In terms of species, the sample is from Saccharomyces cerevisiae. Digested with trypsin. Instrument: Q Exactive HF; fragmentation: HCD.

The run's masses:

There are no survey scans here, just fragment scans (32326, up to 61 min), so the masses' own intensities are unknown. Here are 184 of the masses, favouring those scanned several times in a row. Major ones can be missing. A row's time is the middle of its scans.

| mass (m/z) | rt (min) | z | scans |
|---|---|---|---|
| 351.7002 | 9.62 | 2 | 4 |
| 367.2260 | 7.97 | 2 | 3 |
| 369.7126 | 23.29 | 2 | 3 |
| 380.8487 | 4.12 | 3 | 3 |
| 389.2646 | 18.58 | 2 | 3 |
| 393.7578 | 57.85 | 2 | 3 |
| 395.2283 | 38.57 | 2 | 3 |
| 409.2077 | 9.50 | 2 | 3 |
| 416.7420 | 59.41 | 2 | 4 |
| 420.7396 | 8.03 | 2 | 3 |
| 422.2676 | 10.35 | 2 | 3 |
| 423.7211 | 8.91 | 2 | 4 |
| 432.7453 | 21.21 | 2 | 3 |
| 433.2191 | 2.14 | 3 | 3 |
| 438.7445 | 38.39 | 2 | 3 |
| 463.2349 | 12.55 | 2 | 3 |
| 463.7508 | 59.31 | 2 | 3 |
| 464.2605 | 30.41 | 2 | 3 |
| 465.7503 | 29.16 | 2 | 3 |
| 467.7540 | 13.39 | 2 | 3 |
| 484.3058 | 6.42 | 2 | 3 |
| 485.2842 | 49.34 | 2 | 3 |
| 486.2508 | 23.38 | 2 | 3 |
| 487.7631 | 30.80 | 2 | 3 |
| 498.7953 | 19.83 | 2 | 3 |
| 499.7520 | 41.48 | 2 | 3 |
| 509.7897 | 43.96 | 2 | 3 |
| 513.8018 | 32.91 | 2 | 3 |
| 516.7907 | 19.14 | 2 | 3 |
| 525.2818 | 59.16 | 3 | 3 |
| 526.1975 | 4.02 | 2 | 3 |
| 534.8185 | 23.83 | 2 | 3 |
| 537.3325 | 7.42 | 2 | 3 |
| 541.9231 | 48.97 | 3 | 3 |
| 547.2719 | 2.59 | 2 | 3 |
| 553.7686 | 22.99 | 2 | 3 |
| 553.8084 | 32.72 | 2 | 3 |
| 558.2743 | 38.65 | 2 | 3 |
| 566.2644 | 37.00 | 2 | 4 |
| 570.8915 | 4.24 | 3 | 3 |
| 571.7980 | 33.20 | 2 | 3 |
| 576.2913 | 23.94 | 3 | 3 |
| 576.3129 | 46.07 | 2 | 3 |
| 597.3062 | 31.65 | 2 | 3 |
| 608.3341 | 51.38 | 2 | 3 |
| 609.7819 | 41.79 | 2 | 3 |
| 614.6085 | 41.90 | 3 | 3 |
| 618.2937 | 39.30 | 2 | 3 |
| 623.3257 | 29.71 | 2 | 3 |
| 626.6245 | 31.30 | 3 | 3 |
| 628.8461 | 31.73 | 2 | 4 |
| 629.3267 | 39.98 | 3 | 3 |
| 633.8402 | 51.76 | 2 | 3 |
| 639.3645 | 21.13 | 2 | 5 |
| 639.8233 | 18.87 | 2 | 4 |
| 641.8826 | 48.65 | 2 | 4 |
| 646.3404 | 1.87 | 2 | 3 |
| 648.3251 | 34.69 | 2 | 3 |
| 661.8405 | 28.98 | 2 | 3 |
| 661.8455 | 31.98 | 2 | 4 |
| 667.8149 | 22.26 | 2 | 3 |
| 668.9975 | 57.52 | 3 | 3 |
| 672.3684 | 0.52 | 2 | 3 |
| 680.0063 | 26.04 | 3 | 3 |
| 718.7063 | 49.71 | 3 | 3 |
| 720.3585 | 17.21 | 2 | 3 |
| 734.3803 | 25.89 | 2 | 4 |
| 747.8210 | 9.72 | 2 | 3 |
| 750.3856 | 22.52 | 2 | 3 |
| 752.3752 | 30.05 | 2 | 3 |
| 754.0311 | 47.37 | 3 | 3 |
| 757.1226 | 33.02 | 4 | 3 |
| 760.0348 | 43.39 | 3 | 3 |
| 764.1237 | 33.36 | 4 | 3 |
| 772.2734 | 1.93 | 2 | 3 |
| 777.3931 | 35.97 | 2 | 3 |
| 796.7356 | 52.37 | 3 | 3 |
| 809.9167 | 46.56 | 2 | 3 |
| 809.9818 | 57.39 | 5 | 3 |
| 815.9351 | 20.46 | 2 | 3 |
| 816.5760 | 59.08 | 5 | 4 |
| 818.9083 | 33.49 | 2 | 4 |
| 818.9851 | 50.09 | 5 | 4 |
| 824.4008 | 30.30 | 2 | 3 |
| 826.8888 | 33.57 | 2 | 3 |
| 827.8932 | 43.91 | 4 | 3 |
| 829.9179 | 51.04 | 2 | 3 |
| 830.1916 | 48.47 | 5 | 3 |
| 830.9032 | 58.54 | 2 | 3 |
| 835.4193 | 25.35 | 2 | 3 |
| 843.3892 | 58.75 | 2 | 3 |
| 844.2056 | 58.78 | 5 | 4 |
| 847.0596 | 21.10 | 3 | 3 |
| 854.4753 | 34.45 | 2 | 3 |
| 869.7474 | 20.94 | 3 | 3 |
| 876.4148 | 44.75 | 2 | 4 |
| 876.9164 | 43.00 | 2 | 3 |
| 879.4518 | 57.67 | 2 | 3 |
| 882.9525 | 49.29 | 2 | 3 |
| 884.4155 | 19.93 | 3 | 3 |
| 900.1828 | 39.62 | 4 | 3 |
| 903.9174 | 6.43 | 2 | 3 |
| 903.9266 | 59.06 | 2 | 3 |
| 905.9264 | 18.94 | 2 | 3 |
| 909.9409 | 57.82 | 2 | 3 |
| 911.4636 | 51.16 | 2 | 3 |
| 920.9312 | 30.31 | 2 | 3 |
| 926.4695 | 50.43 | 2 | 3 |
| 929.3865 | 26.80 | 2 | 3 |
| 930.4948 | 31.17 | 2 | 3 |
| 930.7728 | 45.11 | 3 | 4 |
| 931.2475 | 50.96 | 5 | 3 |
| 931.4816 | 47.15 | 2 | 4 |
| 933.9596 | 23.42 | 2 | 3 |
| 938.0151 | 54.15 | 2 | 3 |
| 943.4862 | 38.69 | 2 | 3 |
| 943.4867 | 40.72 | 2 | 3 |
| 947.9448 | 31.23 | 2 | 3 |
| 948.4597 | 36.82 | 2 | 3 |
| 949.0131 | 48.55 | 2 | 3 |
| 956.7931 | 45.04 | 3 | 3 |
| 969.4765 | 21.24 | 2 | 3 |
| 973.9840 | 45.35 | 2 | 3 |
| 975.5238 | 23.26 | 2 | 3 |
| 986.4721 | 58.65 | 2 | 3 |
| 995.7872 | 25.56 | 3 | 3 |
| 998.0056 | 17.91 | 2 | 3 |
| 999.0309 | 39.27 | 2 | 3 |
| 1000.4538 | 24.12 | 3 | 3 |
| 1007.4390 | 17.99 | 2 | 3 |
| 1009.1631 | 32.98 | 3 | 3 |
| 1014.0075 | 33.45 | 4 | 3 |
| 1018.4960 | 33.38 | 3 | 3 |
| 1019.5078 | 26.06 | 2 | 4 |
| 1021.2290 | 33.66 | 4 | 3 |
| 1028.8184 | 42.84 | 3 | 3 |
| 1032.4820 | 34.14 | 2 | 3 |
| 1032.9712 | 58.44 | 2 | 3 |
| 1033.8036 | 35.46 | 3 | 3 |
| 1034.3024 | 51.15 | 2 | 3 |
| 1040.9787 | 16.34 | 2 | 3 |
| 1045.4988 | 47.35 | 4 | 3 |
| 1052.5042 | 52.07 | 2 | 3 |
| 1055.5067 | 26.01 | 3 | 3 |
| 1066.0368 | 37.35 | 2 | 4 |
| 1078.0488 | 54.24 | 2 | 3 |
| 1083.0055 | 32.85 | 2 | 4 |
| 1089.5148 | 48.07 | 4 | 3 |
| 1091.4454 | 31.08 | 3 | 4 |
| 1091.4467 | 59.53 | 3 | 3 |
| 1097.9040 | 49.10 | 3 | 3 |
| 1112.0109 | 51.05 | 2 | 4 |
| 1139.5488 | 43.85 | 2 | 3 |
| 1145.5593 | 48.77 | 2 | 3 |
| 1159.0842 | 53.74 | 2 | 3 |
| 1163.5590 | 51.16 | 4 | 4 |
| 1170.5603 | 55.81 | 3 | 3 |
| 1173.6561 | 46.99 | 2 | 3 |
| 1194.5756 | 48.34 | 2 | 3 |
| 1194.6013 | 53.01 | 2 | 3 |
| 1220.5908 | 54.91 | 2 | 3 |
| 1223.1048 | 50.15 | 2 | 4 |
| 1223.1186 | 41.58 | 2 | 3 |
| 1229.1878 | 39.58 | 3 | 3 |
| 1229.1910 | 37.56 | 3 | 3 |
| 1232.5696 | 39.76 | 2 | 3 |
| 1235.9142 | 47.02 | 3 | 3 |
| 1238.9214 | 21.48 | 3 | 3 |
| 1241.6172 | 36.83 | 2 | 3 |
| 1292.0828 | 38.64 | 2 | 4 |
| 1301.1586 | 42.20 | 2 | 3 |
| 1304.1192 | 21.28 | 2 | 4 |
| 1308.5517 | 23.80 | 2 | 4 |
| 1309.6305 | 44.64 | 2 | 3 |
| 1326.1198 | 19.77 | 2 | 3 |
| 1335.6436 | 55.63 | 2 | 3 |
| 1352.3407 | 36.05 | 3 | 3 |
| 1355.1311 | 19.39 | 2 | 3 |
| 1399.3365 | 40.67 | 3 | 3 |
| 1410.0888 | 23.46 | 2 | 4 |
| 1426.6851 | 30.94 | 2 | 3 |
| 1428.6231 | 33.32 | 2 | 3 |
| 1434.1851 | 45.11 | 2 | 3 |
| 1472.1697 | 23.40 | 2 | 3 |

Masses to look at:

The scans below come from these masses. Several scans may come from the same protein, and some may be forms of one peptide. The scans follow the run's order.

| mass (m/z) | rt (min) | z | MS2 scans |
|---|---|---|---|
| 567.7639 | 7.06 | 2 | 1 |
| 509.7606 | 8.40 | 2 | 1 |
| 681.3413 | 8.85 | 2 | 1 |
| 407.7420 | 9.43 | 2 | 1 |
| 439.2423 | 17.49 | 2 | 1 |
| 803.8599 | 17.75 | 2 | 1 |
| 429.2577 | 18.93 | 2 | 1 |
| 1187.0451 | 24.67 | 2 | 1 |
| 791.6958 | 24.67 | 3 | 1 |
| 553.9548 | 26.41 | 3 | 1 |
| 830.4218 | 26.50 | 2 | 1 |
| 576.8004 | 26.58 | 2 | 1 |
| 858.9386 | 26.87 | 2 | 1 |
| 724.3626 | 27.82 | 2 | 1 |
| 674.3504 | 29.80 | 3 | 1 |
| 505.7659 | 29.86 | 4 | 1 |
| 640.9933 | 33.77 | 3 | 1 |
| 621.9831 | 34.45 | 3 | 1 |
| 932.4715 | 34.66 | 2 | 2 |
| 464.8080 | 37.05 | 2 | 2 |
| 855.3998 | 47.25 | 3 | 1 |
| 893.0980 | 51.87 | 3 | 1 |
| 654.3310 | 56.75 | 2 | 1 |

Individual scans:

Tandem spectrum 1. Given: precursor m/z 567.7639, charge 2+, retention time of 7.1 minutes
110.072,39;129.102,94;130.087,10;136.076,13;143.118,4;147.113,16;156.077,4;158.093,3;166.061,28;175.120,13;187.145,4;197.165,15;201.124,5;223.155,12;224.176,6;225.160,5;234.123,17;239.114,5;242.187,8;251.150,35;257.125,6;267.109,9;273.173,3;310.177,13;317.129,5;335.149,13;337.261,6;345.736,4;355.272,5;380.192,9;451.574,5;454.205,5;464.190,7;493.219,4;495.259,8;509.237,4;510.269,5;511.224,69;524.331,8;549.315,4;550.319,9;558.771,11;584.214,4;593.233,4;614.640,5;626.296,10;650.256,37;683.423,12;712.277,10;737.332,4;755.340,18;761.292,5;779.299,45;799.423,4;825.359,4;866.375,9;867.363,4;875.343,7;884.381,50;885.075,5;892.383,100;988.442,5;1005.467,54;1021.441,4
What each peak is: 147.113 y1 | 310.177 y2 | 495.259 y4 | 626.296 y5 | 755.340 y6 | 884.381 y7 | 1021.441 y8 | 511.224 y8²⁺ | 251.150 b2 | 380.192 b3 | 509.237 b4 | 825.359 b7 | 129.102 y1-H2O | 130.087 y1-NH3 | 737.332 y6-H2O | 866.375 y7-H2O | 867.363 y7-NH3 | 223.155 a2 | 317.129 int. MGQ | 110.072 immonium H | 136.076 immonium Y
Plausible peptides:
  IHEEMGQYK [99%]
From: Isoleucine--tRNA ligase, cytoplasmic (ILS1, P09436)

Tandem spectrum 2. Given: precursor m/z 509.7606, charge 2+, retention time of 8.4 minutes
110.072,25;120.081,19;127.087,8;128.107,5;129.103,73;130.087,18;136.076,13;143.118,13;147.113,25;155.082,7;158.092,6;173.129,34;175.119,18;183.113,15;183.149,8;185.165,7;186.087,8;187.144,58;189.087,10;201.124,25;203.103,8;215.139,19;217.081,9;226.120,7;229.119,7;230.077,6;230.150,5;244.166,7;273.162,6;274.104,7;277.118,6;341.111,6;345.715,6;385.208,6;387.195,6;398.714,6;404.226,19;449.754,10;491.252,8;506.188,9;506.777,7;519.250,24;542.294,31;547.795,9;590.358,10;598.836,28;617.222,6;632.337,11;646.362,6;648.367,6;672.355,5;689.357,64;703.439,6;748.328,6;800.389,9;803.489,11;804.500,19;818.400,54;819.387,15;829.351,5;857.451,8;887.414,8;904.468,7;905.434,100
What each peak is: 175.119 y1 | 404.226 y3 | 519.250 y4 | 632.337 y5 | 689.357 y6 | 818.400 y7 | 905.434 y8 | 201.124 b2 | 158.092 y1-NH3 | 800.389 y7-H2O | 887.414 y8-H2O | 183.113 b2-H2O | 173.129 a2 | 274.104 int. SEG
Plausible peptides:
  ISEGLDQTR [99%]
From: Isoleucine--tRNA ligase, cytoplasmic (ILS1, P09436)

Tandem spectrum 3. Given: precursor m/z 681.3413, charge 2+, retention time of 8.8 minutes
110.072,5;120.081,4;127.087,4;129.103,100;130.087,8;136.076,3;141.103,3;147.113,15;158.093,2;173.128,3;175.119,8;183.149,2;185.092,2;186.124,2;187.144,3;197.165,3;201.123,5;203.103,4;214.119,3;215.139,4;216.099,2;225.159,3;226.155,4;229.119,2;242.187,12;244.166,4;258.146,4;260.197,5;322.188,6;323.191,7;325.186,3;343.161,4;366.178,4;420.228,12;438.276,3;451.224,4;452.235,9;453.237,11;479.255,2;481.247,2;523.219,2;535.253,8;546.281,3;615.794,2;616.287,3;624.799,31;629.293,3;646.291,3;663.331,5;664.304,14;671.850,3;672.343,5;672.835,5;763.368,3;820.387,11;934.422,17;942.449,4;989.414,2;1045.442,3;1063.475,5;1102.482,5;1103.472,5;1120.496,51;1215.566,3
What each peak is: 147.113 y1 | 260.197 y2 | 420.228 y3 | 535.253 y4 | 664.304 y5 | 763.368 y6 | 820.387 y7 | 934.422 y8 | 1063.475 y9 | 1120.496 y10 | 624.799 y11²⁺ | 242.187 b2 | 942.449 b9 | 1102.482 b10 | 1215.566 b11 | 129.103 y1-H2O | 130.087 y1-NH3 | 646.291 y5-H2O | 1103.472 y10-NH3 | 615.794 y11-H2O²⁺ | 616.287 y11-NH3²⁺ | 225.159 b2-NH3 | 672.343 precursor-H2O²⁺ | 672.835 precursor-NH3²⁺ | 186.124 int. KG | 201.123 int. VE-CO | 229.119 int. VE
Plausible peptides:
  LKGENGVEDC[+57.0215]LK [99%]
From: Isoleucine--tRNA ligase, cytoplasmic (ILS1, P09436)

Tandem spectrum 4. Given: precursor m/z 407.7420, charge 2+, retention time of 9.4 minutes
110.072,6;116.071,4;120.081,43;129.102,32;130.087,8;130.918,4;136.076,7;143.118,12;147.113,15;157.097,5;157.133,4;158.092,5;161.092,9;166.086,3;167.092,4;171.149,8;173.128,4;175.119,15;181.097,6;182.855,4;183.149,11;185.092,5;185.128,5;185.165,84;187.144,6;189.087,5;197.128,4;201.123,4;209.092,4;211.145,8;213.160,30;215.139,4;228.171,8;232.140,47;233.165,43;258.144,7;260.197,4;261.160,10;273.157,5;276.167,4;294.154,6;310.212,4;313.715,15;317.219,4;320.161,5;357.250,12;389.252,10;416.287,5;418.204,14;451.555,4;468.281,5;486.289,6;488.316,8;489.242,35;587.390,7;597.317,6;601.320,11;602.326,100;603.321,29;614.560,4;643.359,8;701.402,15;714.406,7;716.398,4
What each peak is: 175.119 y1 | 232.140 y2 | 418.204 y4 | 489.242 y5 | 602.326 y6 | 213.160 b2 | 158.092 y1-NH3 | 185.165 a2 | 157.133 int. LA-CO | 185.128 int. LA
Plausible peptides:
  IVLAADGR [99%]
From: Isoleucine--tRNA ligase, cytoplasmic (ILS1, P09436)

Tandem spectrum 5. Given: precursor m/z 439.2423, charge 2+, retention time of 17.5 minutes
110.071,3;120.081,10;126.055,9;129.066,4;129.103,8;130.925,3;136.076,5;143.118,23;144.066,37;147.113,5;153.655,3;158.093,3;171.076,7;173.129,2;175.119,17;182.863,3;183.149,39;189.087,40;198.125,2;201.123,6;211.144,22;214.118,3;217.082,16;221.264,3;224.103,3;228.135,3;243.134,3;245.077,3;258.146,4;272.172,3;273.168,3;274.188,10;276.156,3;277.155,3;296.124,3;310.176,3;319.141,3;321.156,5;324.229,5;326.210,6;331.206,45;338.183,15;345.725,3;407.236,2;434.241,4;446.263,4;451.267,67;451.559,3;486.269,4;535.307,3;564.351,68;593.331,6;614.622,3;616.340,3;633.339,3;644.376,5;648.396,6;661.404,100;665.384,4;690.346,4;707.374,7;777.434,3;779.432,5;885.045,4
What each peak is: 175.119 y1 | 338.183 y2 | 451.267 y3 | 564.351 y4 | 661.404 y5 | 331.206 y5²⁺ | 217.082 b2 | 158.093 y1-NH3 | 321.156 y2-NH3 | 434.241 y3-NH3 | 644.376 y5-NH3 | 296.124 b3-H2O | 189.087 a2 | 183.149 int. PL-CO | 211.144 int. PL | 277.155 int. LY | 324.229 int. PLL | 136.076 immonium Y
Plausible peptides:
  DTPLLYR [99%]
From: Isoleucine--tRNA ligase, cytoplasmic (ILS1, P09436)

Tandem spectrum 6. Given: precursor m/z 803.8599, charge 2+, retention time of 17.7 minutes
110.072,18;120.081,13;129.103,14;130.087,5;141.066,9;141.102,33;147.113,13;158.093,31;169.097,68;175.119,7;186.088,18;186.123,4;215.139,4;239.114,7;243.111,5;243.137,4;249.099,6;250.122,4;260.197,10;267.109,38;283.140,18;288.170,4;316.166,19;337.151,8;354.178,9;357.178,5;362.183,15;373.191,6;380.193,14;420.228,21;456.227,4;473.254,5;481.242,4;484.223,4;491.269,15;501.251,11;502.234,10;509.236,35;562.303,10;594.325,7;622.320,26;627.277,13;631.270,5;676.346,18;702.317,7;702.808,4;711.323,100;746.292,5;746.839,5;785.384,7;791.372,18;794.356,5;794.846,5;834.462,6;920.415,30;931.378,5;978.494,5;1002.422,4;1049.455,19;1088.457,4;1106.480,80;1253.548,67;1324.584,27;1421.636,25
What each peak is: 147.113 y1 | 260.197 y2 | 420.228 y3 | 491.269 y4 | 562.303 y5 | 676.346 y6 | 791.372 y7 | 920.415 y8 | 1049.455 y9 | 1106.480 y10 | 1253.548 y11 | 627.277 y11²⁺ | 1324.584 y12 | 1421.636 y13 | 711.323 y13²⁺ | 746.839 y14²⁺ | 186.088 b2 | 283.140 b3 | 354.178 b4 | 501.251 b5 | 931.378 b9 | 129.103 y1-H2O | 130.087 y1-NH3 | 473.254 y4-H2O | 702.317 y13-H2O²⁺ | 702.808 y13-NH3²⁺ | 337.151 b4-NH3 | 484.223 b5-NH3 | 158.093 a2 | 141.102 int. AP-CO | 169.097 int. AP | 316.166 int. PAF | 373.191 int. PAFG | 502.234 int. PAFGE | 631.270 int. PAFGEE | 120.081 immonium F
Plausible peptides:
  NAPAFGEEDNAAC[+57.0215]LK [99%]
From: Isoleucine--tRNA ligase, cytoplasmic (ILS1, P09436)

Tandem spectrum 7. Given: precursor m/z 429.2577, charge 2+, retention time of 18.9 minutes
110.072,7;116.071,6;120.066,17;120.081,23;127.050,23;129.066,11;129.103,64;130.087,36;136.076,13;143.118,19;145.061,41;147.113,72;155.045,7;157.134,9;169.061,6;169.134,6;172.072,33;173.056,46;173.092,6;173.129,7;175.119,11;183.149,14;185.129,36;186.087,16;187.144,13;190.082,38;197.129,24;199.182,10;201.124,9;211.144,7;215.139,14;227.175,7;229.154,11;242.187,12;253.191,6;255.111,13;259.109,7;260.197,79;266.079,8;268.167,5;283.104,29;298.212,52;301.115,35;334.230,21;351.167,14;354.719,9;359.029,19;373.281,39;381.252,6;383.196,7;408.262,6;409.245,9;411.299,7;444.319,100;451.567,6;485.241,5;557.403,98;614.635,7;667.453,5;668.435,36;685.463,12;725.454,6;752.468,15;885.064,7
What each peak is: 147.113 y1 | 260.197 y2 | 373.281 y3 | 444.319 y4 | 557.403 y5 | 685.463 y6 | 173.056 b2 | 301.115 b3 | 485.241 b5 | 129.103 y1-H2O | 130.087 y1-NH3 | 242.187 y2-H2O | 668.435 y6-NH3 | 725.454 y7-NH3 | 155.045 b2-H2O | 283.104 b3-H2O | 145.061 a2 | 157.134 int. IA-CO | 185.129 int. IA | 186.087 int. GQ | 199.182 int. LL-CO | 227.175 int. LL | 298.212 int. IAL | 411.299 int. IALL
Plausible peptides:
  DGQIALLK [99%]
From: Isoleucine--tRNA ligase, cytoplasmic (ILS1, P09436)

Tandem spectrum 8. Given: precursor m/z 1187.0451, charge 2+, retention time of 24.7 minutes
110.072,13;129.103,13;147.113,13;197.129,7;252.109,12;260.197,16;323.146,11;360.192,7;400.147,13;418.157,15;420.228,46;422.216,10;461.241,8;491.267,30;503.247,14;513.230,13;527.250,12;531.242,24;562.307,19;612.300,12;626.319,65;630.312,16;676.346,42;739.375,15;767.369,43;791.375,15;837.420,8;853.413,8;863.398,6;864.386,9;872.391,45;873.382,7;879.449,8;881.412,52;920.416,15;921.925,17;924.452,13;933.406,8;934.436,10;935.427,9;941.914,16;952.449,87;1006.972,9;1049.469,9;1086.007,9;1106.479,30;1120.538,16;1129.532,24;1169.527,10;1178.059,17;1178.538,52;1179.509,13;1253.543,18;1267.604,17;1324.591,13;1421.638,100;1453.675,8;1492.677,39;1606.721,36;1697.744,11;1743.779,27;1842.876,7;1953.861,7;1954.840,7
Compared with scan 6, this peptide measures about 766.37 Da heavier. Shared peaks include that scan's y5, y6, y7, y8, y10, y11, y12 and y13. Shifted by that mass: that scan's b2 to 952.449 (b10 here), b4 to 1120.538 (b12 here), b5 to 1267.604 (b13 here), b9 to 1697.744 (b17 here).
What each peak is: 147.113 y1 | 260.197 y2 | 420.228 y3 | 491.267 y4 | 562.307 y5 | 676.346 y6 | 791.375 y7 | 920.416 y8 | 1106.479 y10 | 1253.543 y11 | 1324.591 y12 | 1421.638 y13 | 1492.677 y14 | 1606.721 y15 | 1743.779 y16 | 872.391 y16²⁺ | 921.925 y17²⁺ | 1006.972 y19²⁺ | 1086.007 y21²⁺ | 1129.532 y22²⁺ | 418.157 b5 | 531.242 b6 | 630.312 b7 | 767.369 b8 | 881.412 b9 | 952.449 b10 | 1120.538 b12 | 1267.604 b13 | 1453.675 b15 | 1697.744 b17 | 941.914 b19²⁺ | 1953.861 b20 | 129.103 y1-H2O | 400.147 b5-H2O | 513.230 b6-H2O | 612.300 b7-H2O | 863.398 b9-H2O | 864.386 b9-NH3 | 934.436 b10-H2O | 935.427 b10-NH3 | 933.406 b19-NH3²⁺ | 503.247 a6 | 739.375 a8 | 853.413 a9 | 924.452 a10 | 1178.538 precursor-NH3²⁺ | 252.109 int. HN | 323.146 int. HNA | 422.216 int. VHNA | 110.072 immonium H
Plausible peptides:
  DSGTGIVHNAPAFGEEDNAAC[+57.0215]LK [99%]
From: Isoleucine--tRNA ligase, cytoplasmic (ILS1, P09436)

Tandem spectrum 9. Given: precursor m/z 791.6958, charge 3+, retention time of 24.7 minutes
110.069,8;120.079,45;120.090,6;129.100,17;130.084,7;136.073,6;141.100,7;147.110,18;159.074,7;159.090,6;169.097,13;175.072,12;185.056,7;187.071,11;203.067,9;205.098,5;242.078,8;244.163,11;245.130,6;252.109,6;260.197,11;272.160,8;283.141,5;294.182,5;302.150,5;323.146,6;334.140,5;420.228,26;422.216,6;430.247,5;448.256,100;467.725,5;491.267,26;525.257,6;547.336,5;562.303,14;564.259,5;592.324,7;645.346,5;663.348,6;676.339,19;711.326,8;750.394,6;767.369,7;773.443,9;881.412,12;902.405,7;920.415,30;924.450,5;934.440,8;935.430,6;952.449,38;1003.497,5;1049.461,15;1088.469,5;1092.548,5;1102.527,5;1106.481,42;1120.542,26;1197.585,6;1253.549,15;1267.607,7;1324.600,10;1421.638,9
Same neutral mass as scan 8, in a different charge state and at about the same time. Recurring here: scan 8's y3, y4, y5, y6, y8, y10, y11 and y13.
What each peak is: 147.110 y1 | 260.197 y2 | 420.228 y3 | 491.267 y4 | 562.303 y5 | 676.339 y6 | 920.415 y8 | 1049.461 y9 | 1106.481 y10 | 1253.549 y11 | 1421.638 y13 | 711.326 y13²⁺ | 203.067 b2 | 767.369 b8 | 881.412 b9 | 952.449 b10 | 525.257 b11²⁺ | 1120.542 b12 | 1267.607 b13 | 902.405 y8-H2O | 1088.469 y10-H2O | 185.056 b2-H2O | 242.078 b3-H2O | 934.440 b10-H2O | 935.430 b10-NH3 | 467.725 b10-H2O²⁺ | 1102.527 b12-H2O | 175.072 a2 | 924.450 a10 | 1092.548 a12 | 169.097 int. AP | 187.071 int. GE | 205.098 int. FG | 252.109 int. HN | 272.160 int. TGI | 283.141 int. NAP | 323.146 int. HNA | 334.140 int. FGE | 422.216 int. VHNA | 110.069 immonium H | 120.079 immonium F
Plausible peptides:
  DSGTGIVHNAPAFGEEDNAAC[+57.0215]LK [99%]
From: Isoleucine--tRNA ligase, cytoplasmic (ILS1, P09436)

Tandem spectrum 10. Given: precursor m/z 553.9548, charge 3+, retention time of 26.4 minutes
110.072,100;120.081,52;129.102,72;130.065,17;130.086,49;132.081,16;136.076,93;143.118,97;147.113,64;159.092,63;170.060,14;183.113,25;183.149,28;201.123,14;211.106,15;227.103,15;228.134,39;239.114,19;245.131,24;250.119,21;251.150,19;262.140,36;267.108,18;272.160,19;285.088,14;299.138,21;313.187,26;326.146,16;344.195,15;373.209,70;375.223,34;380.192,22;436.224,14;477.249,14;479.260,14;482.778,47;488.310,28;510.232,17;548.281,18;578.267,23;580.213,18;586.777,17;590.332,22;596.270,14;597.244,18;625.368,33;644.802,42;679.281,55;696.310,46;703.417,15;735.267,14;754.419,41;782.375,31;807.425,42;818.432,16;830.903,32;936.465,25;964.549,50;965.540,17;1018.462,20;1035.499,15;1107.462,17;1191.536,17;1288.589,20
What each peak is: 147.113 y1 | 262.140 y2 | 375.223 y3 | 488.310 y4 | 625.368 y5 | 313.187 y5²⁺ | 754.419 y6 | 964.549 y8 | 482.778 y8²⁺ | 597.244 b5 | 696.310 b6 | 1035.499 b9 | 586.777 b10²⁺ | 129.102 y1-H2O | 130.086 y1-NH3 | 548.281 precursor-NH3³⁺ | 380.192 int. IEH | 477.249 int. PIEH | 479.260 int. HIID | 590.332 int. PIEHI | 703.417 int. PIEHII | 110.072 immonium H | 159.092 immonium W
Plausible peptides:
  WDTHGVPIEHIIDK [99%]
From: Isoleucine--tRNA ligase, cytoplasmic (ILS1, P09436)

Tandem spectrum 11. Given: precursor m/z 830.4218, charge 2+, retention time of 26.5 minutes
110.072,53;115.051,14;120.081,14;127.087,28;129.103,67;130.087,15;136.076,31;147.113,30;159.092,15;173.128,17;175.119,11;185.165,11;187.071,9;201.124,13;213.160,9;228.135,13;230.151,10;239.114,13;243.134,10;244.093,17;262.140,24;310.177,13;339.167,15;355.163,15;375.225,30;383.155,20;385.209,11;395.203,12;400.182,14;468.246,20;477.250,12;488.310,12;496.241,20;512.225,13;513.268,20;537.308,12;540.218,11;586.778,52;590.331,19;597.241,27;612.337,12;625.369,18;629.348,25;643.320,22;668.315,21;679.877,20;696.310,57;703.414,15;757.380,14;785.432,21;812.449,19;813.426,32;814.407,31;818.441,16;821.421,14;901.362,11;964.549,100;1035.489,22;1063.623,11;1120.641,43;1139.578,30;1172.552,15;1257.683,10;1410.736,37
The same neutral mass as scan 10, in a different charge state and at about the same time. The peaks in common include scan 10's b9, b10²⁺, y1, y2, y3, y4, y5 and y8.
What each peak is: 147.113 y1 | 262.140 y2 | 375.225 y3 | 488.310 y4 | 625.369 y5 | 964.549 y8 | 1063.623 y9 | 1120.641 y10 | 1257.683 y11 | 629.348 y11²⁺ | 679.877 y12²⁺ | 540.218 b4 | 597.241 b5 | 696.310 b6 | 1035.489 b9 | 1172.552 b10 | 586.778 b10²⁺ | 643.320 b11²⁺ | 757.380 b13²⁺ | 129.103 y1-H2O | 130.087 y1-NH3 | 512.225 a4 | 668.315 a6 | 821.421 precursor-H2O²⁺ | 239.114 int. TH | 243.134 int. IE | 395.203 int. THGV | 477.250 int. PIEH | 590.331 int. PIEHI | 703.414 int. PIEHII | 110.072 immonium H | 159.092 immonium W
Plausible peptides:
  WDTHGVPIEHIIDK [90%]
From: Isoleucine--tRNA ligase, cytoplasmic (ILS1, P09436)

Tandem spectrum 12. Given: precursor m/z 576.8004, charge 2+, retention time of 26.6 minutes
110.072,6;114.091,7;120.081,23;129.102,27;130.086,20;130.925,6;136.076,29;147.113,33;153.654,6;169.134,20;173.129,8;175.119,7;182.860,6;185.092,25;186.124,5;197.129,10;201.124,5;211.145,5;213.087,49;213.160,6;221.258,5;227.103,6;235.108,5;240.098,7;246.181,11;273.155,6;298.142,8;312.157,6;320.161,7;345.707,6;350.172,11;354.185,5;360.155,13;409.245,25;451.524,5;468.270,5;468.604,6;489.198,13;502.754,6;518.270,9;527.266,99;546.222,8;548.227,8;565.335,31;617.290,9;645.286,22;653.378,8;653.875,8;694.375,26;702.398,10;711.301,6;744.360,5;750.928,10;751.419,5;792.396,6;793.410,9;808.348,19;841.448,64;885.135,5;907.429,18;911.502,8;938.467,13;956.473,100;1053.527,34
What each peak is: 147.113 y1 | 246.181 y2 | 409.245 y3 | 565.335 y5 | 694.375 y6 | 841.448 y7 | 956.473 y8 | 1053.527 y9 | 527.266 y9²⁺ | 197.129 b2 | 312.157 b3 | 645.286 b6 | 744.360 b7 | 907.429 b8 | 129.102 y1-H2O | 130.086 y1-NH3 | 938.467 y8-H2O | 169.134 a2 | 617.290 a6 | 185.092 int. PD-CO | 213.087 int. PD | 320.161 int. GVY | 360.155 int. PDF | 489.198 int. PDFE | 546.222 int. PDFEG | 120.081 immonium F | 136.076 immonium Y
Plausible peptides:
  VPDFEGVYVK [99%]
From: Isoleucine--tRNA ligase, cytoplasmic (ILS1, P09436)

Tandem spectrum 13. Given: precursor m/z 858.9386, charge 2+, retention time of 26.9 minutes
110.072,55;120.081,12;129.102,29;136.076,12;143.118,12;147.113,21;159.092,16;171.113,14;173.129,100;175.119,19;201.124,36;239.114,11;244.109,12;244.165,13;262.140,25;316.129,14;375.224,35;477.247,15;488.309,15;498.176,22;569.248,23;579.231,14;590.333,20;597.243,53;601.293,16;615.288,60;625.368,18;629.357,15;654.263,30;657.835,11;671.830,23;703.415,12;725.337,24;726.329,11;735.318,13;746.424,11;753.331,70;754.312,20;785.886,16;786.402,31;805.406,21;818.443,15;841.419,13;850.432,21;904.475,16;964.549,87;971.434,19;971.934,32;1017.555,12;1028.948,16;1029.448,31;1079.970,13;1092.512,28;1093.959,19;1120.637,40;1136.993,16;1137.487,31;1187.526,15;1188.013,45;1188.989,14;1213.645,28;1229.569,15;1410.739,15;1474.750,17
Against scan 10, the neutral mass is about 57.02 Da heavier. Shared peaks include scan 10's y1, y2, y3, y4, y5 and y8. Moved by the same mass, divided by the ion's charge: scan 10's b5 to 654.263 (b6 here), b6 to 753.331 (b7 here), b9 to 1092.512 (b10 here), b10²⁺ to 615.288 (b11²⁺ here).
What each peak is: 147.113 y1 | 262.140 y2 | 375.224 y3 | 488.309 y4 | 625.368 y5 | 964.549 y8 | 1120.637 y10 | 629.357 y11²⁺ | 244.109 b2 | 597.243 b5 | 654.263 b6 | 753.331 b7 | 1092.512 b10 | 1229.569 b11 | 615.288 b11²⁺ | 671.830 b12²⁺ | 785.886 b14²⁺ | 129.102 y1-H2O | 579.231 b5-H2O | 735.318 b7-H2O | 569.248 a5 | 725.337 a7 | 850.432 precursor-NH3²⁺ | 239.114 int. TH | 477.247 int. PIEH | 590.333 int. PIEHI | 703.415 int. PIEHII | 110.072 immonium H | 159.092 immonium W
Plausible peptides:
  GWDTHGVPIEHIIDK [99%]
From: Isoleucine--tRNA ligase, cytoplasmic (ILS1, P09436)

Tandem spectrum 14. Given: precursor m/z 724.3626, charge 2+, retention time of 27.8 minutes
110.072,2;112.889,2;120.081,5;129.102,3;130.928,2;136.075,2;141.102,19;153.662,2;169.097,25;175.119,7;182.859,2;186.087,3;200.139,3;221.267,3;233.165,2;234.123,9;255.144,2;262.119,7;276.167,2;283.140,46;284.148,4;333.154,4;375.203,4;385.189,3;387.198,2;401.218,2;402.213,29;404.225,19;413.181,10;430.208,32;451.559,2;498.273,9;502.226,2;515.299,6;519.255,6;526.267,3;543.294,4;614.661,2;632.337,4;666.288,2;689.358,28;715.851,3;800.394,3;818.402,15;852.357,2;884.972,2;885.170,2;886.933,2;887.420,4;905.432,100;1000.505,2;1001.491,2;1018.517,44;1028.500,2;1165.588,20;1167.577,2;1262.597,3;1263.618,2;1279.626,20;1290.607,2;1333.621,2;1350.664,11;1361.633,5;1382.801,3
Compared with scan 2, the neutral mass is about 429.20 Da heavier. Recurring here: that scan's y1, y3, y4, y5, y6, y7 and y8.
What each peak is: 175.119 y1 | 276.167 y2 | 404.225 y3 | 519.255 y4 | 632.337 y5 | 689.358 y6 | 818.402 y7 | 905.432 y8 | 1018.517 y9 | 1165.588 y10 | 1279.626 y11 | 1350.664 y12 | 169.097 b2 | 283.140 b3 | 430.208 b4 | 543.294 b5 | 387.198 y3-NH3 | 502.226 y4-NH3 | 800.394 y7-H2O | 887.420 y8-H2O | 1000.505 y9-H2O | 1001.491 y9-NH3 | 1262.597 y11-NH3 | 413.181 b4-NH3 | 526.267 b5-NH3 | 141.102 a2 | 255.144 a3 | 402.213 a4 | 515.299 a5 | 715.851 precursor-NH3²⁺ | 186.087 int. AN | 234.123 int. NF-CO | 262.119 int. NF | 333.154 int. ANF | 375.203 int. NFI | 120.081 immonium F
Plausible peptides:
  PANFISEGLDQTR [99%]
From: Isoleucine--tRNA ligase, cytoplasmic (ILS1, P09436)

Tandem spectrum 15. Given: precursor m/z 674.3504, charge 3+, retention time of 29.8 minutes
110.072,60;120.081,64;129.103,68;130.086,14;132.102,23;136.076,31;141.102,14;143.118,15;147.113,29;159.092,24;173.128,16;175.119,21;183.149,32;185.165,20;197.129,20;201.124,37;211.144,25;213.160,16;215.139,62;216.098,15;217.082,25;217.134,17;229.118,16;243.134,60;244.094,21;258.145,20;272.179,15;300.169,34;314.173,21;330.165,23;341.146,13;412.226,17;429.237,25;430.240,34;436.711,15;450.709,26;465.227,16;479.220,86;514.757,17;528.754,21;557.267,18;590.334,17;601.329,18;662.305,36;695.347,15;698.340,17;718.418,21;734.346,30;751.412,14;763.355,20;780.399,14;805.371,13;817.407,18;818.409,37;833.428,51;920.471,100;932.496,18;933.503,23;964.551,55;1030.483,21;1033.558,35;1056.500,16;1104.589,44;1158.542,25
What each peak is: 147.113 y1 | 964.551 y8 | 662.305 b5 | 763.355 b6 | 450.709 b7²⁺ | 479.220 b8²⁺ | 1056.500 b9 | 528.754 b9²⁺ | 698.340 b12²⁺ | 129.103 y1-H2O | 130.086 y1-NH3 | 110.072 immonium H | 120.081 immonium F | 159.092 immonium W
Plausible peptides:
  RFGWDTHGVPIEHIIDK isolated at M+1 [85%]
From: Isoleucine--tRNA ligase, cytoplasmic (ILS1, P09436)

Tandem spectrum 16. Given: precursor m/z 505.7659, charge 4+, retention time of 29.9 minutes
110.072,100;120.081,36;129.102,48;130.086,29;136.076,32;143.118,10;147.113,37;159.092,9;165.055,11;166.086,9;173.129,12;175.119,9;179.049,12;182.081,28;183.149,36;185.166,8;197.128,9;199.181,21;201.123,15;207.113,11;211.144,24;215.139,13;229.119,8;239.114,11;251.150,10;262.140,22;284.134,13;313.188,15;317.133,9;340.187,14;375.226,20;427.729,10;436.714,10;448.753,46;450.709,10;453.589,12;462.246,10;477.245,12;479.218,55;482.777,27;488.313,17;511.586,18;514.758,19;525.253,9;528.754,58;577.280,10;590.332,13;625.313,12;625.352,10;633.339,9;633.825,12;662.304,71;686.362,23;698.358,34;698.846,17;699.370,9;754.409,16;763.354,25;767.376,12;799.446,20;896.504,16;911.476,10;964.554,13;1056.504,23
Compared with scan 13, the neutral mass is about 303.17 Da heavier. Shared peaks include that scan's y1, y2, y3, y4 and y8. Shifted by that mass: scan 13's b7 to 1056.504 (b9 here).
What each peak is: 147.113 y1 | 262.140 y2 | 375.226 y3 | 488.313 y4 | 313.188 y5²⁺ | 754.409 y6 | 964.554 y8 | 482.777 y8²⁺ | 453.589 y12³⁺ | 662.304 b5 | 763.354 b6 | 450.709 b7²⁺ | 479.218 b8²⁺ | 1056.504 b9 | 528.754 b9²⁺ | 577.280 b10²⁺ | 633.825 b11²⁺ | 511.586 b13³⁺ | 625.313 b16³⁺ | 129.102 y1-H2O | 130.086 y1-NH3 | 183.149 int. PI-CO | 197.128 int. VP | 201.123 int. ID-CO | 211.144 int. PI | 229.119 int. ID | 239.114 int. TH | 251.150 int. HI | 340.187 int. PIE | 477.245 int. PIEH | 590.332 int. PIEHI | 110.072 immonium H | 120.081 immonium F | 159.092 immonium W
Plausible peptides:
  RFGWDTHGVPIEHIIDK [99%]
From: Isoleucine--tRNA ligase, cytoplasmic (ILS1, P09436)

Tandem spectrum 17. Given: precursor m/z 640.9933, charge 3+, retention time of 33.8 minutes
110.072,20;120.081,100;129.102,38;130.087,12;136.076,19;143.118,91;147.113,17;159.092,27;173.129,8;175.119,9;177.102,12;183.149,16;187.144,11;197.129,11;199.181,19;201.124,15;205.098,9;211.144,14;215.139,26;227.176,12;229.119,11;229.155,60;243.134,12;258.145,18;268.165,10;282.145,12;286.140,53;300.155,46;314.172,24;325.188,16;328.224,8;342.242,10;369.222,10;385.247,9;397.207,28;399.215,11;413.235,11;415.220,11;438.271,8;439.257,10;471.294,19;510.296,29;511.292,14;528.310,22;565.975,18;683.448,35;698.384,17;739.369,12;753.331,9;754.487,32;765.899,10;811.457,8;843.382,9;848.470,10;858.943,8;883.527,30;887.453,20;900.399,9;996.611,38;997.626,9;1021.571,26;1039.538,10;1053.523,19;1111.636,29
What each peak is: 147.113 y1 | 1021.571 y8 | 511.292 y8²⁺ | 765.899 y13²⁺ | 858.943 y14²⁺ | 887.453 y15²⁺ | 205.098 b2 | 900.399 b8 | 129.102 y1-H2O | 130.087 y1-NH3 | 177.102 a2 | 439.257 int. VPIE | 110.072 immonium H | 120.081 immonium F | 159.092 immonium W
Plausible peptides:
  FGWDTHGVPIEH[+57.0215]IIDK [20%]
  FGWDTHGVPIEHIID[+57.0215]K [10%]
  FGWDTHGVPIE[+57.0215]HIIDK [5%]
The fragments leave the site open.
From: Isoleucine--tRNA ligase, cytoplasmic (ILS1, P09436), if the peptide is right

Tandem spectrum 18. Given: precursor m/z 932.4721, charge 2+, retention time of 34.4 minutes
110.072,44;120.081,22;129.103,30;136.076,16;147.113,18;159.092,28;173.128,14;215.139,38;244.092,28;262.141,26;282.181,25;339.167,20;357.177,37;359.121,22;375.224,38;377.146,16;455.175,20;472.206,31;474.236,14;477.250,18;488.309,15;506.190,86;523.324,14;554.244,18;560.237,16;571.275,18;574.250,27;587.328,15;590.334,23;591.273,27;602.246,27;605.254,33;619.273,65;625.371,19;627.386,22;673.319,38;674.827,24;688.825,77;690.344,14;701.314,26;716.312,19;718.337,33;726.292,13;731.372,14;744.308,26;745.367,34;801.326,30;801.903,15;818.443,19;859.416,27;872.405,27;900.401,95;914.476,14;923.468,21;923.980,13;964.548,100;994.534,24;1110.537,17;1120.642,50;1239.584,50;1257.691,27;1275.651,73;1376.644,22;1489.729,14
Compared with scan 13, the neutral mass is about 147.07 Da heavier. The peaks in common include that scan's y1, y2, y3, y4, y5, y8 and y10. Moved by the same mass: scan 13's b5 to 744.308 (b6 here), b6 to 801.326 (b7 here), b7 to 900.401 (b8 here), b10 to 1239.584 (b11 here), b11 to 1376.644 (b12 here).
What each peak is: 147.113 y1 | 262.141 y2 | 375.224 y3 | 488.309 y4 | 625.371 y5 | 964.548 y8 | 1120.642 y10 | 1257.691 y11 | 744.308 b6 | 801.326 b7 | 900.401 b8 | 1110.537 b10 | 1239.584 b11 | 1376.644 b12 | 688.825 b12²⁺ | 1489.729 b13 | 745.367 b13²⁺ | 801.903 b14²⁺ | 859.416 b15²⁺ | 129.103 y1-H2O | 726.292 b6-H2O | 716.312 a6 | 872.405 a8 | 923.468 precursor-H2O²⁺ | 477.250 int. PIEH | 590.334 int. PIEHI | 110.072 immonium H | 120.081 immonium F | 159.092 immonium W
Plausible peptides:
  FGWDTHGVPIEHIIDK [99%]
From: Isoleucine--tRNA ligase, cytoplasmic (ILS1, P09436)

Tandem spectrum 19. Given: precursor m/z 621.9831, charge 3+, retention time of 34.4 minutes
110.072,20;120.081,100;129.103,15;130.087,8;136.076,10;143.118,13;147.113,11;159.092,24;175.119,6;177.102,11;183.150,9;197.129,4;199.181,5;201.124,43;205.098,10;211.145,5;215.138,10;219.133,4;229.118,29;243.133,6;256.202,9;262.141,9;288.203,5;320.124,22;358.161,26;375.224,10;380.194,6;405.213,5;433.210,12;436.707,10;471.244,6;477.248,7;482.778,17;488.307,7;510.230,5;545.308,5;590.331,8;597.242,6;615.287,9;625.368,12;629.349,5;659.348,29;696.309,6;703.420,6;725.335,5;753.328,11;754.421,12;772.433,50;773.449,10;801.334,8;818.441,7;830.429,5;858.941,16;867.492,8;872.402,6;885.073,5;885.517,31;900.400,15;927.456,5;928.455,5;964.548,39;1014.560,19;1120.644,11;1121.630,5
Same neutral mass as scan 18, in a different charge state and at about the same time. Recurring here: scan 18's b8, y1, y2, y3, y4, y5, y8 and y10.
What each peak is: 147.113 y1 | 262.141 y2 | 375.224 y3 | 488.307 y4 | 625.368 y5 | 867.492 y7 | 964.548 y8 | 482.778 y8²⁺ | 1120.644 y10 | 629.349 y11²⁺ | 830.429 y14²⁺ | 858.941 y15²⁺ | 205.098 b2 | 801.334 b7 | 900.400 b8 | 129.103 y1-H2O | 130.087 y1-NH3 | 177.102 a2 | 872.402 a8 | 183.150 int. PI-CO | 197.129 int. VP | 201.124 int. ID-CO | 211.145 int. PI | 215.138 int. IE-CO | 229.118 int. ID | 243.133 int. IE | 380.194 int. IEH | 477.248 int. PIEH | 590.331 int. PIEHI | 703.420 int. PIEHII | 110.072 immonium H | 120.081 immonium F | 159.092 immonium W
Plausible peptides:
  FGWDTHGVPIEHIIDK [99%]
From: Isoleucine--tRNA ligase, cytoplasmic (ILS1, P09436)

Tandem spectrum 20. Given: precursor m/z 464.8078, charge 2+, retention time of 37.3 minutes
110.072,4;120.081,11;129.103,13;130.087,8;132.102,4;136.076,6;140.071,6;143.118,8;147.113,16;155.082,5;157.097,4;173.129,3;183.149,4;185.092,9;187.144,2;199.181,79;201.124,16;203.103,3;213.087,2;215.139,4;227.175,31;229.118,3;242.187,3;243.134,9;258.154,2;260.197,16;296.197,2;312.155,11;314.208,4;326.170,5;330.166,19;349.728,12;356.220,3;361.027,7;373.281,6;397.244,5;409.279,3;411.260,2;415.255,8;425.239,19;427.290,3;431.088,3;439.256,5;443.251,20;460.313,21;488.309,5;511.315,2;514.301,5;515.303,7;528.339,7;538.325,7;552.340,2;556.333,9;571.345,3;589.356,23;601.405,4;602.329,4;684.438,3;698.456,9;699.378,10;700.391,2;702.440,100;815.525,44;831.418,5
What each peak is: 147.113 y1 | 260.197 y2 | 373.281 y3 | 460.313 y4 | 589.356 y5 | 702.440 y6 | 815.525 y7 | 227.175 b2 | 556.333 b5 | 129.103 y1-H2O | 130.087 y1-NH3 | 242.187 y2-H2O | 571.345 y5-H2O | 538.325 b5-H2O | 199.181 a2 | 528.339 a5 | 173.129 int. SL-CO | 201.124 int. SL | 215.139 int. LE-CO | 243.134 int. LE | 296.197 int. SLI-H2O | 312.155 int. LES-H2O | 314.208 int. SLI | 330.166 int. LES | 356.220 int. LLE | 443.251 int. LLES
Plausible peptides:
  ILLESLIK [99%]
From: Isoleucine--tRNA ligase, cytoplasmic (ILS1, P09436)

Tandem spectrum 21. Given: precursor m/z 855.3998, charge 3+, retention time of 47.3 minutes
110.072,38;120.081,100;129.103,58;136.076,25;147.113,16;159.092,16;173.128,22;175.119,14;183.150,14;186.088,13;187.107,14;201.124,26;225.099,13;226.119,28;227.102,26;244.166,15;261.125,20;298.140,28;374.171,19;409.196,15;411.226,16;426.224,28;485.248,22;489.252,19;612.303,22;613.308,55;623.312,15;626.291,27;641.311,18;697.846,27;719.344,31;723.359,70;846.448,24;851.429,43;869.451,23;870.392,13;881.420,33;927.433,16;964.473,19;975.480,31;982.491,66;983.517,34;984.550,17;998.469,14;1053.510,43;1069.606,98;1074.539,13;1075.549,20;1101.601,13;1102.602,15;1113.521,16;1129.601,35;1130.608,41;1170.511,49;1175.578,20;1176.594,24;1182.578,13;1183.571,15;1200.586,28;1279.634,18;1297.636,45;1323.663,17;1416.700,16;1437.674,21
What each peak is: 489.252 y4 | 723.359 y6 | 881.420 y8 | 982.491 y9 | 1053.510 y10 | 1200.586 y11 | 1297.636 y12 | 697.846 y13²⁺ | 998.469 b8 | 1170.511 b10 | 964.473 y9-H2O | 1182.578 y11-H2O | 1279.634 y12-H2O | 226.119 b2-H2O | 227.102 b2-NH3 | 374.171 int. PEF | 110.072 immonium H | 120.081 immonium F | 136.076 immonium Y | 1183.571 y11-H2O iso1
Plausible peptides:
  DKPEFSFFDGPPFATGTPHYGHI [90%]
From: Isoleucine--tRNA ligase, cytoplasmic (ILS1, P09436)

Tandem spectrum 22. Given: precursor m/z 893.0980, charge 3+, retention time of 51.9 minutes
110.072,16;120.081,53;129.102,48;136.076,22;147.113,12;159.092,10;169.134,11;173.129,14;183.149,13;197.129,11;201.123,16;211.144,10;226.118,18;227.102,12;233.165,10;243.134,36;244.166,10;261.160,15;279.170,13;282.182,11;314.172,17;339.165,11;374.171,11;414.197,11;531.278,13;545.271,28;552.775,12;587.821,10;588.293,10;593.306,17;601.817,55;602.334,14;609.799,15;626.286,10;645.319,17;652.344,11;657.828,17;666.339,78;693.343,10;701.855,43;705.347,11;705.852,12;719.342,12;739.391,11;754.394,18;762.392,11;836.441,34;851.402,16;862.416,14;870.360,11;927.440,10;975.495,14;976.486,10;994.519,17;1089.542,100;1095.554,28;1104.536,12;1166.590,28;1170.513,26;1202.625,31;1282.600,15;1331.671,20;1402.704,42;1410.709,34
Compared with scan 21, this peptide measures about 113.09 Da heavier. Recurring here: that scan's b10. Shifted by that mass: scan 21's y4 to 602.334 (y5 here), y6 to 836.441 (y7 here), y8 to 994.519 (y9 here), y10 to 1166.590 (y11 here), y12 to 1410.709 (y13 here).
What each peak is: 602.334 y5 | 739.391 y6 | 836.441 y7 | 994.519 y9 | 1095.554 y10 | 1166.590 y11 | 1410.709 y13 | 705.852 y13²⁺ | 754.394 y14²⁺ | 1104.536 y20²⁺ | 851.402 b7 | 1170.513 b10 | 976.486 y9-H2O | 226.118 b2-H2O | 227.102 b2-NH3 | 374.171 int. PEF | 705.347 int. PHYGHI | 110.072 immonium H | 120.081 immonium F | 136.076 immonium Y
Plausible peptides:
  DKPEFSFFDGPPFATGTPHYGHIL [90%]
From: Isoleucine--tRNA ligase, cytoplasmic (ILS1, P09436)

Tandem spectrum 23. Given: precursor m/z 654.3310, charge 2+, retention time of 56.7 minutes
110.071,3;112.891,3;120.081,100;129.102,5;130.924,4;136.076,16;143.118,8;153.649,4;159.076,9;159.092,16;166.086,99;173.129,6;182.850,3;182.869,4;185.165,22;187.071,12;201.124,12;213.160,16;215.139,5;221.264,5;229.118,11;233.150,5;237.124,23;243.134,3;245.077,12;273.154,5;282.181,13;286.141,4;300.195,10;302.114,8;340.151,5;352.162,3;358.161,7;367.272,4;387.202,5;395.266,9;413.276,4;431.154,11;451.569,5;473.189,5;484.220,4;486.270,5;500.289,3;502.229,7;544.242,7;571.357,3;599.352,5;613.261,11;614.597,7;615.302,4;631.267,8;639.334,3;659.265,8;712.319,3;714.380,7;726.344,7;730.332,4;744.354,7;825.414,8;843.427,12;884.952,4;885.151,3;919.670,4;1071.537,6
What each peak is: 166.086 y1 | 237.124 y2 | 213.160 b2 | 300.195 b3 | 413.276 b4 | 599.352 b5 | 714.380 b6 | 843.427 b7 | 1071.537 b9 | 282.181 b3-H2O | 395.266 b4-H2O | 825.414 b7-H2O | 185.165 a2 | 571.357 a5 | 159.076 int. DA-CO | 173.129 int. LS-CO | 187.071 int. DA | 201.124 int. LS | 215.139 int. EI-CO | 229.118 int. ID | 243.134 int. EI | 245.077 int. DE | 302.114 int. WD | 340.151 int. DEI-H2O | 358.161 int. DEI | 387.202 int. SLW | 431.154 int. WDE | 473.189 int. DEID | 500.289 int. LSLW | 502.229 int. SLWD | 544.242 int. LWDE | 120.081 immonium F | 159.092 immonium W
Plausible peptides:
  VLSLWDEIDAF [99%]
From: Isoleucine--tRNA ligase, cytoplasmic (ILS1, P09436)

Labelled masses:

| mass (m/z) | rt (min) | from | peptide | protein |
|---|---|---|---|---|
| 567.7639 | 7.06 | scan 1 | IHEEMGQYK | ILS1 |
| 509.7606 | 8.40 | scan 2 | ISEGLDQTR | ILS1 |
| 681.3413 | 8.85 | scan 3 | LKGENGVEDC[+57.0215]LK | ILS1 |
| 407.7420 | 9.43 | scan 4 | IVLAADGR | ILS1 |
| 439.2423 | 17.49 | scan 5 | DTPLLYR | ILS1 |
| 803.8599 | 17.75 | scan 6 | NAPAFGEEDNAAC[+57.0215]LK | ILS1 |
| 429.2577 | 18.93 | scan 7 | DGQIALLK | ILS1 |
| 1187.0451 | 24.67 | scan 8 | DSGTGIVHNAPAFGEEDNAAC[+57.0215]LK | ILS1 |
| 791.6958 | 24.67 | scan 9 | DSGTGIVHNAPAFGEEDNAAC[+57.0215]LK | ILS1 |
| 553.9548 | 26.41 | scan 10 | WDTHGVPIEHIIDK | ILS1 |
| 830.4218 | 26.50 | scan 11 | WDTHGVPIEHIIDK | ILS1 |
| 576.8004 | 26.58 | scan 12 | VPDFEGVYVK | ILS1 |
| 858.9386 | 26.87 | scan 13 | GWDTHGVPIEHIIDK | ILS1 |
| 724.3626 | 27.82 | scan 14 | PANFISEGLDQTR | ILS1 |
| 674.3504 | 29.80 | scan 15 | RFGWDTHGVPIEHIIDK isolated at M+1 | ILS1 |
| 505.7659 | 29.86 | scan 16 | RFGWDTHGVPIEHIIDK | ILS1 |
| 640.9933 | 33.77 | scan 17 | FGWDTHGVPIEH[+57.0215]IIDK (only a guess) | ILS1, if the peptide is right |
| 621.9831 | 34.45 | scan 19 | FGWDTHGVPIEHIIDK | ILS1 |
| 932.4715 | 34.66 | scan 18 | FGWDTHGVPIEHIIDK | ILS1 |
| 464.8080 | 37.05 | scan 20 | ILLESLIK | ILS1 |
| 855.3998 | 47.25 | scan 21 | DKPEFSFFDGPPFATGTPHYGHI | ILS1 |
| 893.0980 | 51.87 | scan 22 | DKPEFSFFDGPPFATGTPHYGHIL | ILS1 |
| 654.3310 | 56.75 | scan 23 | VLSLWDEIDAF | ILS1 |

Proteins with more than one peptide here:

- Scans 1, 2, 3, 4, 5, 6, 7, 8, 9, 10, 11, 12, 13, 14, 15, 16, 18, 19, 20, 21, 22 and 23: 18 peptides of Isoleucine--tRNA ligase, cytoplasmic (ILS1, P09436). These scans cover residues 17-27, 36-59, 81-97, 256-263, 317-339, 363-372, 405-411, 555-567, 594-601, 666-673, 707-715 and 742-753 of its 1072 residues. Scan 17 may belong here too.